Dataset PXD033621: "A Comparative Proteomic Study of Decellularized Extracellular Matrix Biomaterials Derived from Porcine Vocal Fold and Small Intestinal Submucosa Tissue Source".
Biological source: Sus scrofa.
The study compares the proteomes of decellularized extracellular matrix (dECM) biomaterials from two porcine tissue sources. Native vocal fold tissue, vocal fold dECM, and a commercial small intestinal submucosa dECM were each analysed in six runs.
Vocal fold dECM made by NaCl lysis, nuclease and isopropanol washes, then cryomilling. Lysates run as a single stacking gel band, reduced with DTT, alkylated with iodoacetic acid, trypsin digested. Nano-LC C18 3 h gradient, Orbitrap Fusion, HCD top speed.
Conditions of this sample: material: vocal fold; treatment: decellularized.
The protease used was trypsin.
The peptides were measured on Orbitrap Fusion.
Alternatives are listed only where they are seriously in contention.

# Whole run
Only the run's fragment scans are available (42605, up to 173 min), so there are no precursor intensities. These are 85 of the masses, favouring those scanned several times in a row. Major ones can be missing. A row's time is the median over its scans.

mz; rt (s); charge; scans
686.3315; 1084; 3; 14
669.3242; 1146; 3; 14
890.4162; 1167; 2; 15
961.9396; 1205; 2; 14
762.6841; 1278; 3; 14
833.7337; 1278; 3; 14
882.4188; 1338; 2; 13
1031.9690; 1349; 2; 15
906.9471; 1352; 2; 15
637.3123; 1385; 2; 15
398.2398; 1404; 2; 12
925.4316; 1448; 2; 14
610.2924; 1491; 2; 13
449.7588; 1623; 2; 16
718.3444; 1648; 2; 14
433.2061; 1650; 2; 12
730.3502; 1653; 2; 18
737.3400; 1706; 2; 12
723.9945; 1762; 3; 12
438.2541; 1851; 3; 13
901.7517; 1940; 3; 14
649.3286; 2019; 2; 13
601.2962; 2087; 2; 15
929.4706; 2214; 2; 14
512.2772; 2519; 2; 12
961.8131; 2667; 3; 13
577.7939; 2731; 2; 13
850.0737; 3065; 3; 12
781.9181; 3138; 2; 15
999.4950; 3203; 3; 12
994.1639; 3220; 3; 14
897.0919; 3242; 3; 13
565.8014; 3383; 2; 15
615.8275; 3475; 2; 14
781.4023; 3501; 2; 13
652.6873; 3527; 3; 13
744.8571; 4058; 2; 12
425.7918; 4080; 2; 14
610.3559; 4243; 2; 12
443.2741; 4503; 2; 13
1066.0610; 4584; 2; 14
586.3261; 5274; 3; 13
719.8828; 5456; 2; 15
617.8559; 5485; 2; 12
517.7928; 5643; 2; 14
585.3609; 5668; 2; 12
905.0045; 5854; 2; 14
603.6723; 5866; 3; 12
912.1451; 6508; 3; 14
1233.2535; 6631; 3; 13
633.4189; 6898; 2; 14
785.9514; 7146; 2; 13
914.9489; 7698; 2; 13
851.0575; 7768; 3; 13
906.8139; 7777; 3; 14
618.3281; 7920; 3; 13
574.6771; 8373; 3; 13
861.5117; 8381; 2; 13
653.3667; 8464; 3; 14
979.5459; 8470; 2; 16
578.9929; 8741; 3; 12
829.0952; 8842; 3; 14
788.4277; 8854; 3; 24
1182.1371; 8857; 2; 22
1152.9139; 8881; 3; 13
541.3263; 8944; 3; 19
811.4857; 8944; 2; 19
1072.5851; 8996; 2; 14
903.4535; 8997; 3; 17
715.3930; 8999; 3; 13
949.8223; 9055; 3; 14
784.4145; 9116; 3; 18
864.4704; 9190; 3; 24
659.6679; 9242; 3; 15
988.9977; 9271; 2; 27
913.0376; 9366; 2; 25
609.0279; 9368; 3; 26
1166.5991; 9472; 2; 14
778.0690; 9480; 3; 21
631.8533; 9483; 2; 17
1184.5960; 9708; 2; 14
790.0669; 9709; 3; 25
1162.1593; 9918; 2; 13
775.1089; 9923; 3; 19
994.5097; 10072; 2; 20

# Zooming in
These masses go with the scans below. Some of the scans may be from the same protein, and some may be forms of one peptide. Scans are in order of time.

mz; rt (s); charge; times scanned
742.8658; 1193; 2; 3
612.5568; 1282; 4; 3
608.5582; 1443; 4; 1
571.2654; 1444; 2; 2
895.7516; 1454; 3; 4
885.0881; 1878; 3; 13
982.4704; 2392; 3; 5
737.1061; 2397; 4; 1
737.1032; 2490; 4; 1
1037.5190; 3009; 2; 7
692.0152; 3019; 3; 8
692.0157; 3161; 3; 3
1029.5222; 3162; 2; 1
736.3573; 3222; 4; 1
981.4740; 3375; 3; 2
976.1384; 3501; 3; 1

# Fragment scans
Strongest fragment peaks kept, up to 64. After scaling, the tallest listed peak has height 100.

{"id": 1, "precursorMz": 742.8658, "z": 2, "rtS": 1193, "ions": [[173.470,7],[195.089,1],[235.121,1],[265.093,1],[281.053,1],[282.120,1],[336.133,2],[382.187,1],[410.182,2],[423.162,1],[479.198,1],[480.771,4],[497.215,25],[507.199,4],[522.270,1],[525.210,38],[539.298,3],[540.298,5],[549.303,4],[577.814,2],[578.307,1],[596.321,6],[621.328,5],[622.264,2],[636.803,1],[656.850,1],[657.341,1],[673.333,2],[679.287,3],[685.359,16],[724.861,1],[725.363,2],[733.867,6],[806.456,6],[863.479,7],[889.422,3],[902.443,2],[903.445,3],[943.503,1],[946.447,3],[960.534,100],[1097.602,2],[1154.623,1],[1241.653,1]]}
Interpreted peaks: [(539.298, "y5"), (596.321, "y6 +G"), (806.456, "y8 +PI"), (863.479, "y9 +G"), (960.534, "y10 +P"), (480.771, "y10^2+"), (1097.602, "y11 +H"), (549.303, "y11^2+"), (1154.623, "y12 +G"), (577.814, "y12^2+"), (1241.653, "y13 +S"), (621.328, "y13^2+"), (656.850, "y14^2+ +A"), (685.359, "y15^2+ +G"), (525.210, "b6"), (622.264, "b7 +P"), (679.287, "b8 +G"), (889.422, "b10 +PI"), (946.447, "b11 +G"), (522.270, "y5-17"), (943.503, "y10-17"), (507.199, "b6-18"), (497.215, "a6"), (733.867, "precursor-18^2+"), (195.089, "internal GH"), (235.121, "internal HP"), (282.120, "internal SGH")]
Best candidate: DGASGHPGPIGPP[Oxidation]GPR (0.65) / another sequence or form (0.35)

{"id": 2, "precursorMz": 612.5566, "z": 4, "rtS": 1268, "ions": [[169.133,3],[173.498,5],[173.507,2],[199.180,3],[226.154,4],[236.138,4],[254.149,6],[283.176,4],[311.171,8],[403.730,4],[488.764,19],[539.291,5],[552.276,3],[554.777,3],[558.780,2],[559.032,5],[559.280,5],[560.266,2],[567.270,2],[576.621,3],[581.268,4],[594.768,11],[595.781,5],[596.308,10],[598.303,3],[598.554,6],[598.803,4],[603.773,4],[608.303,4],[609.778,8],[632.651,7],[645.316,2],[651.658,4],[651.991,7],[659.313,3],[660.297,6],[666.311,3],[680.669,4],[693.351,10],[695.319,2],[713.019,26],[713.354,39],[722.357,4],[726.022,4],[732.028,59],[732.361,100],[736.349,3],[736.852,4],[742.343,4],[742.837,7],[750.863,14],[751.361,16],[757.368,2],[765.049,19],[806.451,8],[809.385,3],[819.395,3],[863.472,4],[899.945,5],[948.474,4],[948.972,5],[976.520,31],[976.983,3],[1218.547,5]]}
Interpreted peaks: [(539.291, "y5"), (806.451, "y8 +PIG"), (403.730, "y8^2+"), (863.472, "y9 +G"), (976.520, "y10 +P[Oxidation]"), (488.764, "y10^2+"), (693.351, "y15^2+"), (750.863, "y16^2+ +D"), (899.945, "y19^2+ +P[Oxidation]GK"), (948.474, "y20^2+ +P"), (632.651, "y20^3+"), (976.983, "y21^2+ +G"), (651.658, "y21^3+"), (680.669, "y22^3+ +S"), (713.019, "y23^3+ +P"), (732.028, "y24^3+ +G"), (765.049, "y25^3+ +V"), (598.303, "y26^4+ +P"), (254.149, "b3 +GPV"), (311.171, "b4 +G"), (552.276, "b7 +PSG"), (819.395, "b10 +PP[Oxidation]G"), (736.349, "b17^2+"), (726.022, "b25^3+"), (742.343, "y16-17^2+"), (236.138, "b3-18"), (659.313, "b16-17^2+"), (226.154, "a3"), (283.176, "a4"), (608.303, "precursor-17^4+"), (598.554, "y26^4+ isotope"), (598.803, "y26^4+ 2nd isotope"), (651.991, "y21^3+ isotope"), (713.354, "y23^3+ isotope"), (732.361, "y24^3+ isotope"), (736.852, "b17^2+ isotope"), (751.361, "y16^2+ isotope"), (948.972, "y20^2+ isotope")]
Best candidate: GPVGPSGPP[Oxidation]GKDGASGHP[Oxidation]GPIGPP[Oxidation]GPR (0.65) / another sequence or form (0.35)

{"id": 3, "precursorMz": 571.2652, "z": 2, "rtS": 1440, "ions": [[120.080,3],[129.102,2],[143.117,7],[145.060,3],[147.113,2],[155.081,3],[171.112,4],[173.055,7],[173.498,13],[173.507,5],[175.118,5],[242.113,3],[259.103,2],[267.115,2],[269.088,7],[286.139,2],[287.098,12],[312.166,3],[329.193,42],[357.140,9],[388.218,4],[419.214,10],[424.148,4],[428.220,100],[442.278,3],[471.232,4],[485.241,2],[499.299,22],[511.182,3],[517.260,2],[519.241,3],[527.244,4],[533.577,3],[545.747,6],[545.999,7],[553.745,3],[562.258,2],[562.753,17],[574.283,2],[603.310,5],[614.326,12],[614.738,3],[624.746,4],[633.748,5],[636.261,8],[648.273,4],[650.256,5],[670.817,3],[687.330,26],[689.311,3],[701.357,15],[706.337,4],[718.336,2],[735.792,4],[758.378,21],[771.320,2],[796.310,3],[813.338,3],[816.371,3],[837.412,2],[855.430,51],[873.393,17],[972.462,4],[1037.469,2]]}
Interpreted peaks: [(175.118, "y1 +R"), (329.193, "y3 +PG"), (442.278, "y4 +L"), (499.299, "y5 +G"), (614.326, "y6 +D"), (701.357, "y7 +S"), (758.378, "y8 +G"), (855.430, "y9 +P"), (428.220, "y9^2+"), (485.241, "y10^2+ +N"), (173.055, "b2 +DG"), (287.098, "b3 +N"), (813.338, "b9"), (312.166, "y3-17"), (419.214, "y9-18^2+"), (269.088, "b3-18"), (424.148, "b5-17"), (511.182, "b6-17"), (796.310, "b9-17"), (145.060, "a2"), (259.103, "a3"), (562.258, "precursor-18^2+"), (562.753, "precursor-17^2+"), (143.117, "internal GL-28"), (155.081, "internal PG"), (171.112, "internal GL"), (242.113, "internal PGS"), (286.139, "internal DGL"), (357.140, "internal PGSD"), (527.244, "internal PGSDGL")]
Best candidate: DGNPGSDGLPGR (0.99)

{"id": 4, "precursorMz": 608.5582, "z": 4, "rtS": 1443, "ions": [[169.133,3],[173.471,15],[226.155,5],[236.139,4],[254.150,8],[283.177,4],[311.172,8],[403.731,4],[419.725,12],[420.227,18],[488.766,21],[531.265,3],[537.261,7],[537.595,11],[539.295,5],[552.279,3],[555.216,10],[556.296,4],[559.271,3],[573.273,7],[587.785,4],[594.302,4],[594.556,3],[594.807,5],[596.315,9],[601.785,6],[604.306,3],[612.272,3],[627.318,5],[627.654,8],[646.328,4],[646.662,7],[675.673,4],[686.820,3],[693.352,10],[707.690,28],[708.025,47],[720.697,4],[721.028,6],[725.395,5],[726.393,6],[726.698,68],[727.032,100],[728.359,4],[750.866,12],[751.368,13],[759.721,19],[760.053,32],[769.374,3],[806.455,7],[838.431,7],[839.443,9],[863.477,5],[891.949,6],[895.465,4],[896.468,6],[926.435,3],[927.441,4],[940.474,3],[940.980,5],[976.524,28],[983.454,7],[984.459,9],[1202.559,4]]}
Interpreted peaks: [(539.295, "y5"), (596.315, "y6 +G"), (806.455, "y8 +PI"), (403.731, "y8^2+"), (863.477, "y9 +G"), (976.524, "y10 +P[Oxidation]"), (488.766, "y10^2+"), (693.352, "y15^2+"), (750.866, "y16^2+ +D"), (891.949, "y19^2+ +PGK"), (940.474, "y20^2+ +P"), (627.318, "y20^3+"), (646.328, "y21^3+ +G"), (707.690, "y23^3+ +PS"), (726.698, "y24^3+ +G"), (759.721, "y25^3+ +V"), (594.302, "y26^4+ +P"), (254.150, "b3 +GPV"), (311.172, "b4 +G"), (552.279, "b7 +PSG"), (728.359, "b17^2+"), (236.139, "b3-18"), (226.155, "a3"), (283.177, "a4"), (604.306, "precursor-17^4+"), (594.556, "y26^4+ isotope"), (594.807, "y26^4+ 2nd isotope"), (627.654, "y20^3+ isotope"), (646.662, "y21^3+ isotope"), (708.025, "y23^3+ isotope"), (727.032, "y24^3+ isotope"), (751.368, "y16^2+ isotope"), (760.053, "y25^3+ isotope"), (940.980, "y20^2+ isotope")]
Best candidate: GPVGPSGPPGKDGASGHP[Oxidation]GPIGPP[Oxidation]GPR (0.65) / another sequence or form (0.35)

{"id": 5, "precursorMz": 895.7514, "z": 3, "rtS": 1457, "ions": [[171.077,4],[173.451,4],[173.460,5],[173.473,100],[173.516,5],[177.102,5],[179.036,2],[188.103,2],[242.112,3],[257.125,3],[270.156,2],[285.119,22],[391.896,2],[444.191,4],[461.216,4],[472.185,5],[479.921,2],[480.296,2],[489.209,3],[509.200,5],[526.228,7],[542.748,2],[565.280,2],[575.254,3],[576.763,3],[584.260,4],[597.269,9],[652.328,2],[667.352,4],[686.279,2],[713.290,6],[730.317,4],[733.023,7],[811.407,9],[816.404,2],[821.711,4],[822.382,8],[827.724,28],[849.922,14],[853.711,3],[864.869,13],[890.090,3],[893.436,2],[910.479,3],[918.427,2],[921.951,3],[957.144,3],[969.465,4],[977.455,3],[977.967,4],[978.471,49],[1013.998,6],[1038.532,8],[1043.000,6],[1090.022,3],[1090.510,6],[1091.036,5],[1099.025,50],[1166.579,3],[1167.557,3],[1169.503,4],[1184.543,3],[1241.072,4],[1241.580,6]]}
Interpreted peaks: [(667.352, "y7"), (811.407, "y9 +GS"), (910.479, "y10 +V"), (1038.532, "y12 +GA"), (652.328, "y14^2+ +HQ"), (849.922, "y19^2+"), (893.436, "y20^2+ +S"), (921.951, "y21^2+ +G"), (978.471, "y22^2+ +P[Oxidation]"), (1013.998, "y23^2+ +A"), (1099.025, "y25^2+ +P[Oxidation]G"), (1184.543, "y27^2+ +GN"), (1241.072, "y28^2+ +P[Oxidation]"), (827.724, "y28^3+"), (489.209, "b5"), (730.317, "b8 +P[Oxidation]GA"), (969.465, "y22-18^2+"), (1090.022, "y25-18^2+"), (1090.510, "y25-17^2+"), (472.185, "b5-17"), (713.290, "b8-17"), (177.102, "a2"), (461.216, "a5"), (242.112, "internal P[Oxidation]GA"), (257.125, "internal QGA"), (285.119, "internal P[Oxidation]GN"), (526.228, "internal P[Oxidation]GNP[Oxidation]GA"), (1241.580, "y28^2+ isotope")]
Best candidate: GFP[Oxidation]GNP[Oxidation]GAP[Oxidation]GSP[Oxidation]GPAGHQGAVGSP[Oxidation]GPAGPR (0.30) / another sequence or form (0.70)

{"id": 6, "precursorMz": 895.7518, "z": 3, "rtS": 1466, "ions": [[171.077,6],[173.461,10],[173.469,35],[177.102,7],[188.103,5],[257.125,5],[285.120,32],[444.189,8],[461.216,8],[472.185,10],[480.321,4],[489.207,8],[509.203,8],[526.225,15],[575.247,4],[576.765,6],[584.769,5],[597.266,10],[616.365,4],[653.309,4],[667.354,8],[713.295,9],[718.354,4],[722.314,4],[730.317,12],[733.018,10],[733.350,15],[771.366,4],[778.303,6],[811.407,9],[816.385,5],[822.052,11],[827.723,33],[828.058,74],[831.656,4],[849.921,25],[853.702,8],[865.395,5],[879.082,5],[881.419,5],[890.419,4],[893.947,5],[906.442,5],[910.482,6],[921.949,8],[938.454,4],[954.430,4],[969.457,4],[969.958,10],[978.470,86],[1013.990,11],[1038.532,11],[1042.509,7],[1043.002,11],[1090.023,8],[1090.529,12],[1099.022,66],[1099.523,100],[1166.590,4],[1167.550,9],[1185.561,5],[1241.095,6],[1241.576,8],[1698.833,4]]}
Interpreted peaks: [(667.354, "y7"), (811.407, "y9 +GS"), (910.482, "y10 +V"), (1038.532, "y12 +GA"), (1166.590, "y13 +Q"), (1698.833, "y19"), (849.921, "y19^2+"), (921.949, "y21^2+ +GS"), (978.470, "y22^2+ +P[Oxidation]"), (1013.990, "y23^2+ +A"), (1042.509, "y24^2+ +G"), (1099.022, "y25^2+ +P[Oxidation]"), (1241.095, "y28^2+ +P[Oxidation]GN"), (827.723, "y28^3+"), (489.207, "b5"), (730.317, "b8 +P[Oxidation]GA"), (969.457, "y22-18^2+"), (969.958, "y22-17^2+"), (1090.023, "y25-18^2+"), (472.185, "b5-17"), (713.295, "b8-17"), (177.102, "a2"), (461.216, "a5"), (257.125, "internal QGA"), (285.120, "internal P[Oxidation]GN"), (526.225, "internal P[Oxidation]GNP[Oxidation]GA"), (828.058, "y28^3+ isotope"), (1043.002, "y24^2+ isotope"), (1090.529, "y25-18^2+ isotope"), (1099.523, "y25^2+ isotope")]
Best candidate: GFP[Oxidation]GNP[Oxidation]GAP[Oxidation]GSP[Oxidation]GPAGHQGAVGSP[Oxidation]GPAGPR (0.30) / another sequence or form (0.70)

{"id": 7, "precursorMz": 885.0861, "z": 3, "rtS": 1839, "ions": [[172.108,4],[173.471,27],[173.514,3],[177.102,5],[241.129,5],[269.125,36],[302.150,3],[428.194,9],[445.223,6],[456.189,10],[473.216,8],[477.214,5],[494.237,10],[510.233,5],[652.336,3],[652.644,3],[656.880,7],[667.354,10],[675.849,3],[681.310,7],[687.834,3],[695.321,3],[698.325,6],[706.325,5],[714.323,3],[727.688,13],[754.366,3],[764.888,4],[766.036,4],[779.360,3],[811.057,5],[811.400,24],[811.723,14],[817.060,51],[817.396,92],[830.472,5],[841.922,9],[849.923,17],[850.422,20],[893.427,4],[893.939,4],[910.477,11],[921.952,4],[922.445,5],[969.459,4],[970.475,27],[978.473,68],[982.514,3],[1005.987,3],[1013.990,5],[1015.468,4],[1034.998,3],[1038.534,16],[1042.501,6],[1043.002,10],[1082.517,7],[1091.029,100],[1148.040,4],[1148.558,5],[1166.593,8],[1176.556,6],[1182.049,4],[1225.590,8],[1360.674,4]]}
Interpreted peaks: [(667.354, "y7"), (811.400, "y9 +GS"), (910.477, "y10 +V"), (1038.534, "y12 +GA"), (1166.593, "y13 +Q"), (652.336, "y14^2+ +H"), (1360.674, "y15 +G"), (764.888, "y17^2+ +PA"), (849.923, "y19^2+ +P[Oxidation]G"), (893.427, "y20^2+ +S"), (921.952, "y21^2+ +G"), (978.473, "y22^2+ +P[Oxidation]"), (1013.990, "y23^2+ +A"), (1042.501, "y24^2+ +G"), (1091.029, "y25^2+ +P"), (1148.040, "y26^2+ +N"), (1176.556, "y27^2+ +G"), (817.060, "y28^3+ +P"), (302.150, "b3 +GFP"), (473.216, "b5 +GN"), (698.325, "b8 +PGA"), (969.459, "y22-18^2+"), (1082.517, "y25-17^2+"), (456.189, "b5-17"), (681.310, "b8-17"), (177.102, "a2"), (445.223, "a5"), (269.125, "internal PGN"), (494.237, "internal PGNPGA"), (817.396, "y28^3+ isotope"), (850.422, "y19^2+ isotope"), (1043.002, "y24^2+ isotope")]
Best candidate: GFPGNPGAP[Oxidation]GSP[Oxidation]GPAGHQGAVGSP[Oxidation]GPAGPR (0.65) / another sequence or form (0.35)

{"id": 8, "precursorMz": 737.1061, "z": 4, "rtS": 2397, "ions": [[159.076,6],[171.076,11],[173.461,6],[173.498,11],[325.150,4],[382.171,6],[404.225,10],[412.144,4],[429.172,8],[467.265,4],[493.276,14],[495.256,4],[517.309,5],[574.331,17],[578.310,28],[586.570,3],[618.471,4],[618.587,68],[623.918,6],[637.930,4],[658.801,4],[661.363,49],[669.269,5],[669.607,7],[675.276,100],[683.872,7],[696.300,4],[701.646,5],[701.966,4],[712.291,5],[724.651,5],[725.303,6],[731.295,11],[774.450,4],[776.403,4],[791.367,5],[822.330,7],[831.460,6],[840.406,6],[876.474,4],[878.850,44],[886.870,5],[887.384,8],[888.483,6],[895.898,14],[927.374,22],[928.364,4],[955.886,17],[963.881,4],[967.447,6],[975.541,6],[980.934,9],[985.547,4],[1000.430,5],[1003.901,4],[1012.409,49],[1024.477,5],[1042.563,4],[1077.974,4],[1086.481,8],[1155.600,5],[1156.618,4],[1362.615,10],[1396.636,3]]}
Interpreted peaks: [(404.225, "y4"), (517.309, "y5 +I"), (574.331, "y6 +G"), (661.363, "y7 +S"), (774.450, "y8 +I"), (831.460, "y9 +G"), (888.483, "y10 +G"), (985.547, "y11 +P"), (493.276, "y11^2+"), (1042.563, "y12 +G"), (1155.600, "y13 +P[Oxidation]"), (578.310, "y13^2+"), (429.172, "b5"), (1000.430, "b11"), (895.898, "b20^2+"), (980.934, "b22^2+ +P[Oxidation]G"), (1086.481, "b25^2+ +PGG"), (412.144, "b5-17"), (887.384, "b20-17^2+"), (1077.974, "b25-17^2+"), (325.150, "internal GPP[Oxidation]G"), (382.171, "internal P[Oxidation]GPGG"), (495.256, "internal P[Oxidation]GPGGI")]
Best candidate: GDAGQP[Oxidation]GEKGSP[Oxidation]GPQGPP[Oxidation]GAP[Oxidation]GPGGISGITGAR (0.30) / another sequence or form (0.70)

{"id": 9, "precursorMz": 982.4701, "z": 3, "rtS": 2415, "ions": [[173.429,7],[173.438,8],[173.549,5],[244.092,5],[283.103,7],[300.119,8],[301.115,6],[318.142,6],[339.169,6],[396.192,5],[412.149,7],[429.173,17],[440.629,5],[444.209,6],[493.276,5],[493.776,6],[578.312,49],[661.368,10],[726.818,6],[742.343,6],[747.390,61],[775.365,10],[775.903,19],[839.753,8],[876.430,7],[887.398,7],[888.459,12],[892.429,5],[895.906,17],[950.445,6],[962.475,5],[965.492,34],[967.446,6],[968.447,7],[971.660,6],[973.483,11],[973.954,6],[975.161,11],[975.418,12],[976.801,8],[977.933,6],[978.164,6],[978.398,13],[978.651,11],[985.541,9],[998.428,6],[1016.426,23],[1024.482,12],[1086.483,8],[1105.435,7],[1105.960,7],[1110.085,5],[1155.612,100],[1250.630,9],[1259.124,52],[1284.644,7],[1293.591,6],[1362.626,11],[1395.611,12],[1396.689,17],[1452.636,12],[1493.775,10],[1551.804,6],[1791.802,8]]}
Interpreted peaks: [(661.368, "y7"), (985.541, "y11"), (493.276, "y11^2+"), (1155.612, "y13 +P[Oxidation]G"), (578.312, "y13^2+"), (1493.775, "y17"), (747.390, "y17^2+"), (775.903, "y18^2+ +G"), (888.459, "y20^2+ +PQ"), (973.483, "y22^2+ +P[Oxidation]G"), (1259.124, "y28^2+"), (244.092, "b3 +GDA"), (301.115, "b4 +G"), (429.173, "b5 +Q"), (1395.611, "b15"), (1452.636, "b16 +G"), (726.818, "b16^2+"), (895.906, "b20^2+"), (1086.483, "b25^2+"), (283.103, "b4-18"), (412.149, "b5-17"), (887.398, "b20-17^2+"), (976.801, "precursor-17^3+"), (300.119, "internal P[Oxidation]GE"), (339.169, "internal PP[Oxidation]GA"), (493.776, "y11^2+ isotope")]
Best candidate: GDAGQP[Oxidation]GEKGSP[Oxidation]GPQGPP[Oxidation]GAP[Oxidation]GPGGISGITGAR (0.35) / another sequence or form (0.65)

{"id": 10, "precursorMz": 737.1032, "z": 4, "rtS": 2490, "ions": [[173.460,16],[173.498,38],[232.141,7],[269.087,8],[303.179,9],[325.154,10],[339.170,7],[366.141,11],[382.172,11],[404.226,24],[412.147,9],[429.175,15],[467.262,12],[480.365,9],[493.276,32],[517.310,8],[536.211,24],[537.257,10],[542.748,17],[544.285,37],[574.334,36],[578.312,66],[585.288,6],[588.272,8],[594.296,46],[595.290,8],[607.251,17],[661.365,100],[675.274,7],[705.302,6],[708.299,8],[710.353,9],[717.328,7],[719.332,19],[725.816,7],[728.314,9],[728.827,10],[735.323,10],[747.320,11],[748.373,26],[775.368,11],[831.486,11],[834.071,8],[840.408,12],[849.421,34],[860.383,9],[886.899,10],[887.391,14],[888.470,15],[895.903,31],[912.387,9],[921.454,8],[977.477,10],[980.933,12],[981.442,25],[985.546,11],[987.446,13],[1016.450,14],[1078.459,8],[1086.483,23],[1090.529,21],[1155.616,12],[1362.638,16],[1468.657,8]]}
Interpreted peaks: [(303.179, "y3 +GAR"), (404.226, "y4 +T"), (517.310, "y5 +I"), (574.334, "y6 +G"), (661.365, "y7 +S"), (985.546, "y11"), (493.276, "y11^2+"), (1155.616, "y13 +P[Oxidation]G"), (578.312, "y13^2+"), (429.175, "b5"), (860.383, "b19^2+"), (895.903, "b20^2+ +A"), (980.933, "b22^2+ +P[Oxidation]G"), (1086.483, "b25^2+ +PGG"), (412.147, "b5-17"), (886.899, "b20-18^2+"), (887.391, "b20-17^2+"), (325.154, "internal GPP[Oxidation]G"), (339.170, "internal PP[Oxidation]GA"), (382.172, "internal P[Oxidation]GPGG"), (981.442, "b22^2+ isotope")]
Best candidate: GDAGQP[Oxidation]GEKGSP[Oxidation]GPQGPP[Oxidation]GAP[Oxidation]GPGGISGITGAR (0.30) / another sequence or form (0.70)

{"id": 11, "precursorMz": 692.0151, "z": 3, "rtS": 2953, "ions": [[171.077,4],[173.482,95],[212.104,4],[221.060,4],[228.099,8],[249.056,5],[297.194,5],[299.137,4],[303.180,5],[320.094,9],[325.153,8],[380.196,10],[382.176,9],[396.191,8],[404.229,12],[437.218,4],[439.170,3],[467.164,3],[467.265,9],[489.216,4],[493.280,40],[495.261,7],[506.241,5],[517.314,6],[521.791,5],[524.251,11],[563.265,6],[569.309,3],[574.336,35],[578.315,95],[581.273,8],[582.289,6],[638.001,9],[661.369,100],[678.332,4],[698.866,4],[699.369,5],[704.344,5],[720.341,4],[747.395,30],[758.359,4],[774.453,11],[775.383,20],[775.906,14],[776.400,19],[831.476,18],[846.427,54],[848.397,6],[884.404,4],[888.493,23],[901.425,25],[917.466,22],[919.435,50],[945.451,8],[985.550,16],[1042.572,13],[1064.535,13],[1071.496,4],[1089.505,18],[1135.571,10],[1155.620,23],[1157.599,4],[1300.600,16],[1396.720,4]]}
Interpreted peaks: [(303.180, "y3 +GAR"), (404.229, "y4 +T"), (517.314, "y5 +I"), (574.336, "y6 +G"), (661.369, "y7 +S"), (774.453, "y8 +I"), (831.476, "y9 +G"), (888.493, "y10 +G"), (985.550, "y11 +P"), (493.280, "y11^2+"), (1042.572, "y12 +G"), (521.791, "y12^2+"), (1155.620, "y13 +P[Oxidation]"), (578.315, "y13^2+"), (1396.720, "y16 +P[Oxidation]GA"), (698.866, "y16^2+"), (747.395, "y17^2+ +P"), (775.906, "y18^2+ +G"), (299.137, "b4"), (396.191, "b5 +P"), (524.251, "b6 +Q"), (581.273, "b7 +G"), (678.332, "b8 +P"), (848.397, "b10 +P[Oxidation]G"), (919.435, "b11 +A"), (1089.505, "b13 +P[Oxidation]G"), (1300.600, "b16 +PGG"), (569.309, "y13-18^2+"), (506.241, "b6-18"), (563.265, "b7-18"), (901.425, "b11-18"), (1071.496, "b13-18"), (171.077, "internal P[Oxidation]G"), (212.104, "internal GPG"), (325.153, "internal GPP[Oxidation]G"), (380.196, "internal PGPQ"), (382.176, "internal P[Oxidation]GPGG"), (437.218, "internal PGPQG"), (495.261, "internal P[Oxidation]GPGGI"), (699.369, "y16^2+ isotope"), (776.400, "y18^2+ isotope")]
Best candidate: GSPGPQGPP[Oxidation]GAP[Oxidation]GPGGISGITGAR (0.70) / another sequence or form (0.30)

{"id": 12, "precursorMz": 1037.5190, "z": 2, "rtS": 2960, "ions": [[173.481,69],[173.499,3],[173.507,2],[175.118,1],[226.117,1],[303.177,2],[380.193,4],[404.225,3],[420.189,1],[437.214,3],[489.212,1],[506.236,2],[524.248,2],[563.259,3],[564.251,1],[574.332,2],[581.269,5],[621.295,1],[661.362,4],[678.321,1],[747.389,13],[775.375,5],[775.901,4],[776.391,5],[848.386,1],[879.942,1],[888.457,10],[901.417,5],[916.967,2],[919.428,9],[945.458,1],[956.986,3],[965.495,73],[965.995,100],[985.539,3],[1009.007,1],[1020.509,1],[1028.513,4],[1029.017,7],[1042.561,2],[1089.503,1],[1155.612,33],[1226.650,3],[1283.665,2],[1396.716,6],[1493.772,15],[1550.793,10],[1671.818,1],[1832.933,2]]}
Interpreted peaks: [(175.118, "y1 +R"), (303.177, "y3 +GA"), (404.225, "y4 +T"), (574.332, "y6 +GI"), (661.362, "y7 +S"), (985.539, "y11"), (1042.561, "y12 +G"), (1155.612, "y13 +P[Oxidation]"), (1226.650, "y14 +A"), (1283.665, "y15 +G"), (1396.716, "y16 +P[Oxidation]"), (1493.772, "y17 +P"), (747.389, "y17^2+"), (1550.793, "y18 +G"), (775.901, "y18^2+"), (888.457, "y20^2+ +PQ"), (1832.933, "y21 +G"), (916.967, "y21^2+"), (965.495, "y22^2+ +P"), (1009.007, "y23^2+ +S"), (524.248, "b6"), (581.269, "b7 +G"), (678.321, "b8 +P"), (848.386, "b10 +P[Oxidation]G"), (919.428, "b11 +A"), (1089.503, "b13 +P[Oxidation]G"), (879.942, "y20-17^2+"), (956.986, "y22-17^2+"), (506.236, "b6-18"), (563.259, "b7-18"), (901.417, "b11-18"), (1028.513, "precursor-18^2+"), (1029.017, "precursor-17^2+"), (226.117, "internal PQ"), (380.193, "internal PGPQ"), (437.214, "internal PGPQG"), (965.995, "y22^2+ isotope")]
Best candidate: GSPGPQGPP[Oxidation]GAP[Oxidation]GPGGISGITGAR (0.75) / another sequence or form (0.25)

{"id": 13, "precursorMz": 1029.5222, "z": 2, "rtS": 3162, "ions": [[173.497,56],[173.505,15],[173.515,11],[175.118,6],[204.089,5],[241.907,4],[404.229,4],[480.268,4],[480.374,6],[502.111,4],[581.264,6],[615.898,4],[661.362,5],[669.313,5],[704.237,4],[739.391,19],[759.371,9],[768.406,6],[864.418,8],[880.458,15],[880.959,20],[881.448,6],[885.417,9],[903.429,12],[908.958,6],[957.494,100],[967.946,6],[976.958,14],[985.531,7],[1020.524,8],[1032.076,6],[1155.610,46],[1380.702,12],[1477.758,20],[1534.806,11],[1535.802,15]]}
Interpreted peaks: [(175.118, "y1 +R"), (404.229, "y4 +TGA"), (661.362, "y7 +SGI"), (985.531, "y11"), (1155.610, "y13 +P[Oxidation]G"), (1380.702, "y16 +PGA"), (1477.758, "y17 +P"), (739.391, "y17^2+"), (1534.806, "y18 +G"), (880.458, "y20^2+ +PQ"), (908.958, "y21^2+ +G"), (957.494, "y22^2+ +P"), (581.264, "b7"), (903.429, "b11"), (885.417, "b11-18"), (1020.524, "precursor-18^2+"), (880.959, "y20^2+ isotope"), (1535.802, "y18 isotope")]
Best candidate: GSPGPQGPPGAP[Oxidation]GPGGISGITGAR (0.35) / GSPGPQGPPGAPGP[Oxidation]GGISGITGAR (0.05) / another sequence or form (0.60)
The doubt is over which residue is modified.

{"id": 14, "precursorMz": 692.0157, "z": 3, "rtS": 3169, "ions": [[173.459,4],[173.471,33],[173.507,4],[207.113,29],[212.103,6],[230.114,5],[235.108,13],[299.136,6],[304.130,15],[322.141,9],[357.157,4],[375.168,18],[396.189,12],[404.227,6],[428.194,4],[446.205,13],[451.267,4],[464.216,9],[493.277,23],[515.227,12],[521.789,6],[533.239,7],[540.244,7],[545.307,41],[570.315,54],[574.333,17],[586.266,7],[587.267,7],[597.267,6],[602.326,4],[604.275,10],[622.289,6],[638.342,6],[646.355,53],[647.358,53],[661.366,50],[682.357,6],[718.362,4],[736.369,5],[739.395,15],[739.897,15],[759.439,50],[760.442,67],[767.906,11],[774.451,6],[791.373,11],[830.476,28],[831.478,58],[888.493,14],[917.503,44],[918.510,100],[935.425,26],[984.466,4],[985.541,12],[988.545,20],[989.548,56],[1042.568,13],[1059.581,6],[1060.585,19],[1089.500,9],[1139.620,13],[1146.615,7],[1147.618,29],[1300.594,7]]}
Interpreted peaks: [(404.227, "y4"), (574.333, "y6 +GI"), (661.366, "y7 +S"), (774.451, "y8 +I"), (831.478, "y9 +G"), (888.493, "y10 +G"), (985.541, "y11 +P"), (493.277, "y11^2+"), (1042.568, "y12 +G"), (521.789, "y12^2+"), (1139.620, "y13 +P"), (570.315, "y13^2+"), (739.395, "y17^2+"), (767.906, "y18^2+ +G"), (540.244, "b6"), (597.267, "b7 +G"), (935.425, "b11"), (1089.500, "b13 +PG"), (1300.594, "b16 +PGG"), (682.357, "y16-17^2+"), (230.114, "a3"), (212.103, "internal GPG"), (396.189, "internal P[Oxidation]GPQ"), (739.897, "y17^2+ isotope")]
Best candidate: GSP[Oxidation]GPQGPP[Oxidation]GAPGPGGISGITGAR (0.50) / GSPGP[Oxidation]QGPP[Oxidation]GAPGPGGISGITGAR (0.15) / another sequence or form (0.35)
The doubt is over which residue is modified.

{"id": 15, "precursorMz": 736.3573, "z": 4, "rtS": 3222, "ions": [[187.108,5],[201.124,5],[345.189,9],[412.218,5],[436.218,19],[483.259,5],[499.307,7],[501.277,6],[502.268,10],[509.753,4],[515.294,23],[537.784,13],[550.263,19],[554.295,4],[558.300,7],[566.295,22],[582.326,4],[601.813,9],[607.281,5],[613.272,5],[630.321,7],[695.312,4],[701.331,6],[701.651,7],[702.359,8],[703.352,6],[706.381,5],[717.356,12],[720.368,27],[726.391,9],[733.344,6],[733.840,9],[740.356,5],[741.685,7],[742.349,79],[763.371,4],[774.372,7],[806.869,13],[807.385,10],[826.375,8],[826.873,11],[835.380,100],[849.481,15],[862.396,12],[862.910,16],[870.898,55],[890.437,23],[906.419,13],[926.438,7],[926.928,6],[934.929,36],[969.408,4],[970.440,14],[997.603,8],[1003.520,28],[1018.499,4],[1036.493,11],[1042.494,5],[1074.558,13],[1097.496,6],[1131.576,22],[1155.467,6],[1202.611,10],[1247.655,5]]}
Interpreted peaks: [(345.189, "y3 +P[Oxidation]GR"), (515.294, "y5 +GL"), (630.321, "y6 +D"), (717.356, "y7 +S"), (774.372, "y8 +G"), (436.218, "y9^2+ +P"), (1042.494, "y11 +GN"), (742.349, "y15^2+"), (806.869, "y16^2+ +E"), (835.380, "y17^2+ +G"), (870.898, "y18^2+ +A"), (906.419, "y19^2+ +A"), (934.929, "y20^2+ +G"), (970.440, "y21^2+ +A"), (741.685, "y24^3+ +P[Oxidation]GL"), (550.263, "b6"), (607.281, "b7 +G"), (720.368, "b8 +L"), (890.437, "b10 +P[Oxidation]G"), (1003.520, "b11 +L"), (1074.558, "b12 +A"), (1131.576, "b13 +G"), (1202.611, "b14 +A"), (1036.493, "b23^2+"), (733.344, "y15-18^2+"), (733.840, "y15-17^2+"), (826.375, "y17-18^2+"), (826.873, "y17-17^2+"), (702.359, "b8-18"), (412.218, "internal QGLP[Oxidation]"), (483.259, "internal P[Oxidation]GLAGA"), (566.295, "internal P[Oxidation]GPQGL"), (613.272, "internal P[Oxidation]GRDGN")]
Best candidate: GPP[Oxidation]GPQGLP[Oxidation]GLAGAAGEP[Oxidation]GRDGNPGSDGLP[Oxidation]GR (0.65) / another sequence or form (0.35)

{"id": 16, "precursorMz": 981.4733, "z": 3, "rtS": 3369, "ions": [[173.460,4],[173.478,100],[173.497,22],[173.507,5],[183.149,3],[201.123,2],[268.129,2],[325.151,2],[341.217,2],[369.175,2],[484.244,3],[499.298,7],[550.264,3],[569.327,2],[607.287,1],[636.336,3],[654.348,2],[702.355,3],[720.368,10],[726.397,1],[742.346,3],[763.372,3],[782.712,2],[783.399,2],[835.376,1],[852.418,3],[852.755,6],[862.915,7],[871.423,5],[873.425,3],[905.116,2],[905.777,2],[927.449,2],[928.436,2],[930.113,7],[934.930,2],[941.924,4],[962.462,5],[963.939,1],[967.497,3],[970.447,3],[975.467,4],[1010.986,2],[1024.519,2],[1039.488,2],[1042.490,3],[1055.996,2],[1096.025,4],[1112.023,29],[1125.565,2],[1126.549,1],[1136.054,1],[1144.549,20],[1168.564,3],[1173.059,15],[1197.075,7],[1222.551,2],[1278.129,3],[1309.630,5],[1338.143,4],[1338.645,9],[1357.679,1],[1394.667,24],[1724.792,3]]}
Interpreted peaks: [(499.298, "y5"), (871.423, "y9"), (1042.490, "y11 +GN"), (742.346, "y15^2+"), (835.376, "y17^2+ +GE"), (934.930, "y20^2+ +GAA"), (970.447, "y21^2+ +A"), (1112.023, "y24^2+ +P[Oxidation]GL"), (1168.564, "y25^2+ +L"), (1197.075, "y26^2+ +G"), (1309.630, "y28^2+ +PQ"), (1338.143, "y29^2+ +G"), (1394.667, "y30^2+ +P[Oxidation]"), (930.113, "y30^3+"), (962.462, "y31^3+ +P"), (268.129, "b3 +GPP[Oxidation]"), (325.151, "b4 +G"), (550.264, "b6 +PQ"), (607.287, "b7 +G"), (720.368, "b8 +L"), (1222.551, "b27^2+"), (702.355, "b8-18"), (975.467, "precursor-18^3+"), (1338.645, "y29^2+ isotope")]
Best candidate: GPP[Oxidation]GPQGLP[Oxidation]GLAGAAGEP[Oxidation]GRDGNP[Oxidation]GSDGLPGR (0.40) / another sequence or form (0.60)

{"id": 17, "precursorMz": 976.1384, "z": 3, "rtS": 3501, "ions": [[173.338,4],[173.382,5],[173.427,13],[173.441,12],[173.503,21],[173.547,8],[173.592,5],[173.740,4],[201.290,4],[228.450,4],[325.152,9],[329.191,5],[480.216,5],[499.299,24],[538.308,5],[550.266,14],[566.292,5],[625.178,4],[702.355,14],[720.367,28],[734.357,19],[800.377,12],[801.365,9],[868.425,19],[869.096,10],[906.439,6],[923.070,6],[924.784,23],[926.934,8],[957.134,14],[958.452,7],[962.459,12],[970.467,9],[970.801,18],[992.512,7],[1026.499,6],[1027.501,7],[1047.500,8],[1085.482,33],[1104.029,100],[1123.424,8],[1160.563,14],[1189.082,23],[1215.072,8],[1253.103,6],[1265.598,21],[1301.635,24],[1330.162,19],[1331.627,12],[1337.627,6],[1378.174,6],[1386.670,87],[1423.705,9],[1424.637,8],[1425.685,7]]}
Interpreted peaks: [(329.191, "y3 +PGR"), (499.299, "y5 +GL"), (1026.499, "y11"), (734.357, "y15^2+"), (926.934, "y20^2+"), (962.459, "y21^2+ +A"), (1047.500, "y23^2+ +GL"), (1104.029, "y24^2+ +P[Oxidation]"), (1160.563, "y25^2+ +L"), (1189.082, "y26^2+ +G"), (1253.103, "y27^2+ +Q"), (1301.635, "y28^2+ +P"), (1330.162, "y29^2+ +G"), (1386.670, "y30^2+ +P[Oxidation]"), (924.784, "y30^3+"), (957.134, "y31^3+ +P"), (325.152, "b4"), (550.266, "b6 +PQ"), (720.367, "b8 +GL"), (1337.627, "y14-17"), (1378.174, "y30-17^2+"), (702.355, "b8-18"), (1027.501, "b23-18^2+"), (970.467, "precursor-17^3+"), (566.292, "internal P[Oxidation]GPQGL"), (970.801, "precursor-17^3+ isotope")]
Best candidate: GPP[Oxidation]GPQGLP[Oxidation]GLAGAAGEP[Oxidation]GRDGNPGSDGLPGR (0.35) / another sequence or form (0.65)

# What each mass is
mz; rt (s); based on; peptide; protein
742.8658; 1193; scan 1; DGASGHPGPIGPP[Oxidation]GPR (uncertain); COL3A1, if the peptide is right
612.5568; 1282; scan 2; GPVGPSGPP[Oxidation]GKDGASGHP[Oxidation]GPIGPP[Oxidation]GPR (uncertain); COL3A1, if the peptide is right
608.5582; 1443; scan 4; GPVGPSGPPGKDGASGHP[Oxidation]GPIGPP[Oxidation]GPR (uncertain); COL3A1, if the peptide is right
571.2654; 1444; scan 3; DGNPGSDGLPGR; COL3A1
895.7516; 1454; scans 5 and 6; GFP[Oxidation]GNP[Oxidation]GAP[Oxidation]GSP[Oxidation]GPAGHQGAVGSP[Oxidation]GPAGPR (only a guess); COL3A1, if the peptide is right
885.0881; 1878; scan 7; GFPGNPGAP[Oxidation]GSP[Oxidation]GPAGHQGAVGSP[Oxidation]GPAGPR (uncertain); COL3A1, if the peptide is right
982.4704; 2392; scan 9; GDAGQP[Oxidation]GEKGSP[Oxidation]GPQGPP[Oxidation]GAP[Oxidation]GPGGISGITGAR (only a guess); COL3A1, if the peptide is right
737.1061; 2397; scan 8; GDAGQP[Oxidation]GEKGSP[Oxidation]GPQGPP[Oxidation]GAP[Oxidation]GPGGISGITGAR (only a guess); COL3A1, if the peptide is right
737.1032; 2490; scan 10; GDAGQP[Oxidation]GEKGSP[Oxidation]GPQGPP[Oxidation]GAP[Oxidation]GPGGISGITGAR (only a guess); COL3A1, if the peptide is right
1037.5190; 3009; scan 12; GSPGPQGPP[Oxidation]GAP[Oxidation]GPGGISGITGAR (uncertain); COL3A1, if the peptide is right
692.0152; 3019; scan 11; GSPGPQGPP[Oxidation]GAP[Oxidation]GPGGISGITGAR (uncertain); COL3A1, if the peptide is right
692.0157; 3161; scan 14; GSP[Oxidation]GPQGPP[Oxidation]GAPGPGGISGITGAR (uncertain); COL3A1, if the peptide is right
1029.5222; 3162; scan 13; GSPGPQGPPGAP[Oxidation]GPGGISGITGAR (only a guess); COL3A1, if the peptide is right
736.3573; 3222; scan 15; GPP[Oxidation]GPQGLP[Oxidation]GLAGAAGEP[Oxidation]GRDGNPGSDGLP[Oxidation]GR (uncertain); COL3A1, if the peptide is right
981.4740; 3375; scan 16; GPP[Oxidation]GPQGLP[Oxidation]GLAGAAGEP[Oxidation]GRDGNP[Oxidation]GSDGLPGR (only a guess); COL3A1, if the peptide is right
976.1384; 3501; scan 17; GPP[Oxidation]GPQGLP[Oxidation]GLAGAAGEP[Oxidation]GRDGNPGSDGLPGR (only a guess); COL3A1, if the peptide is right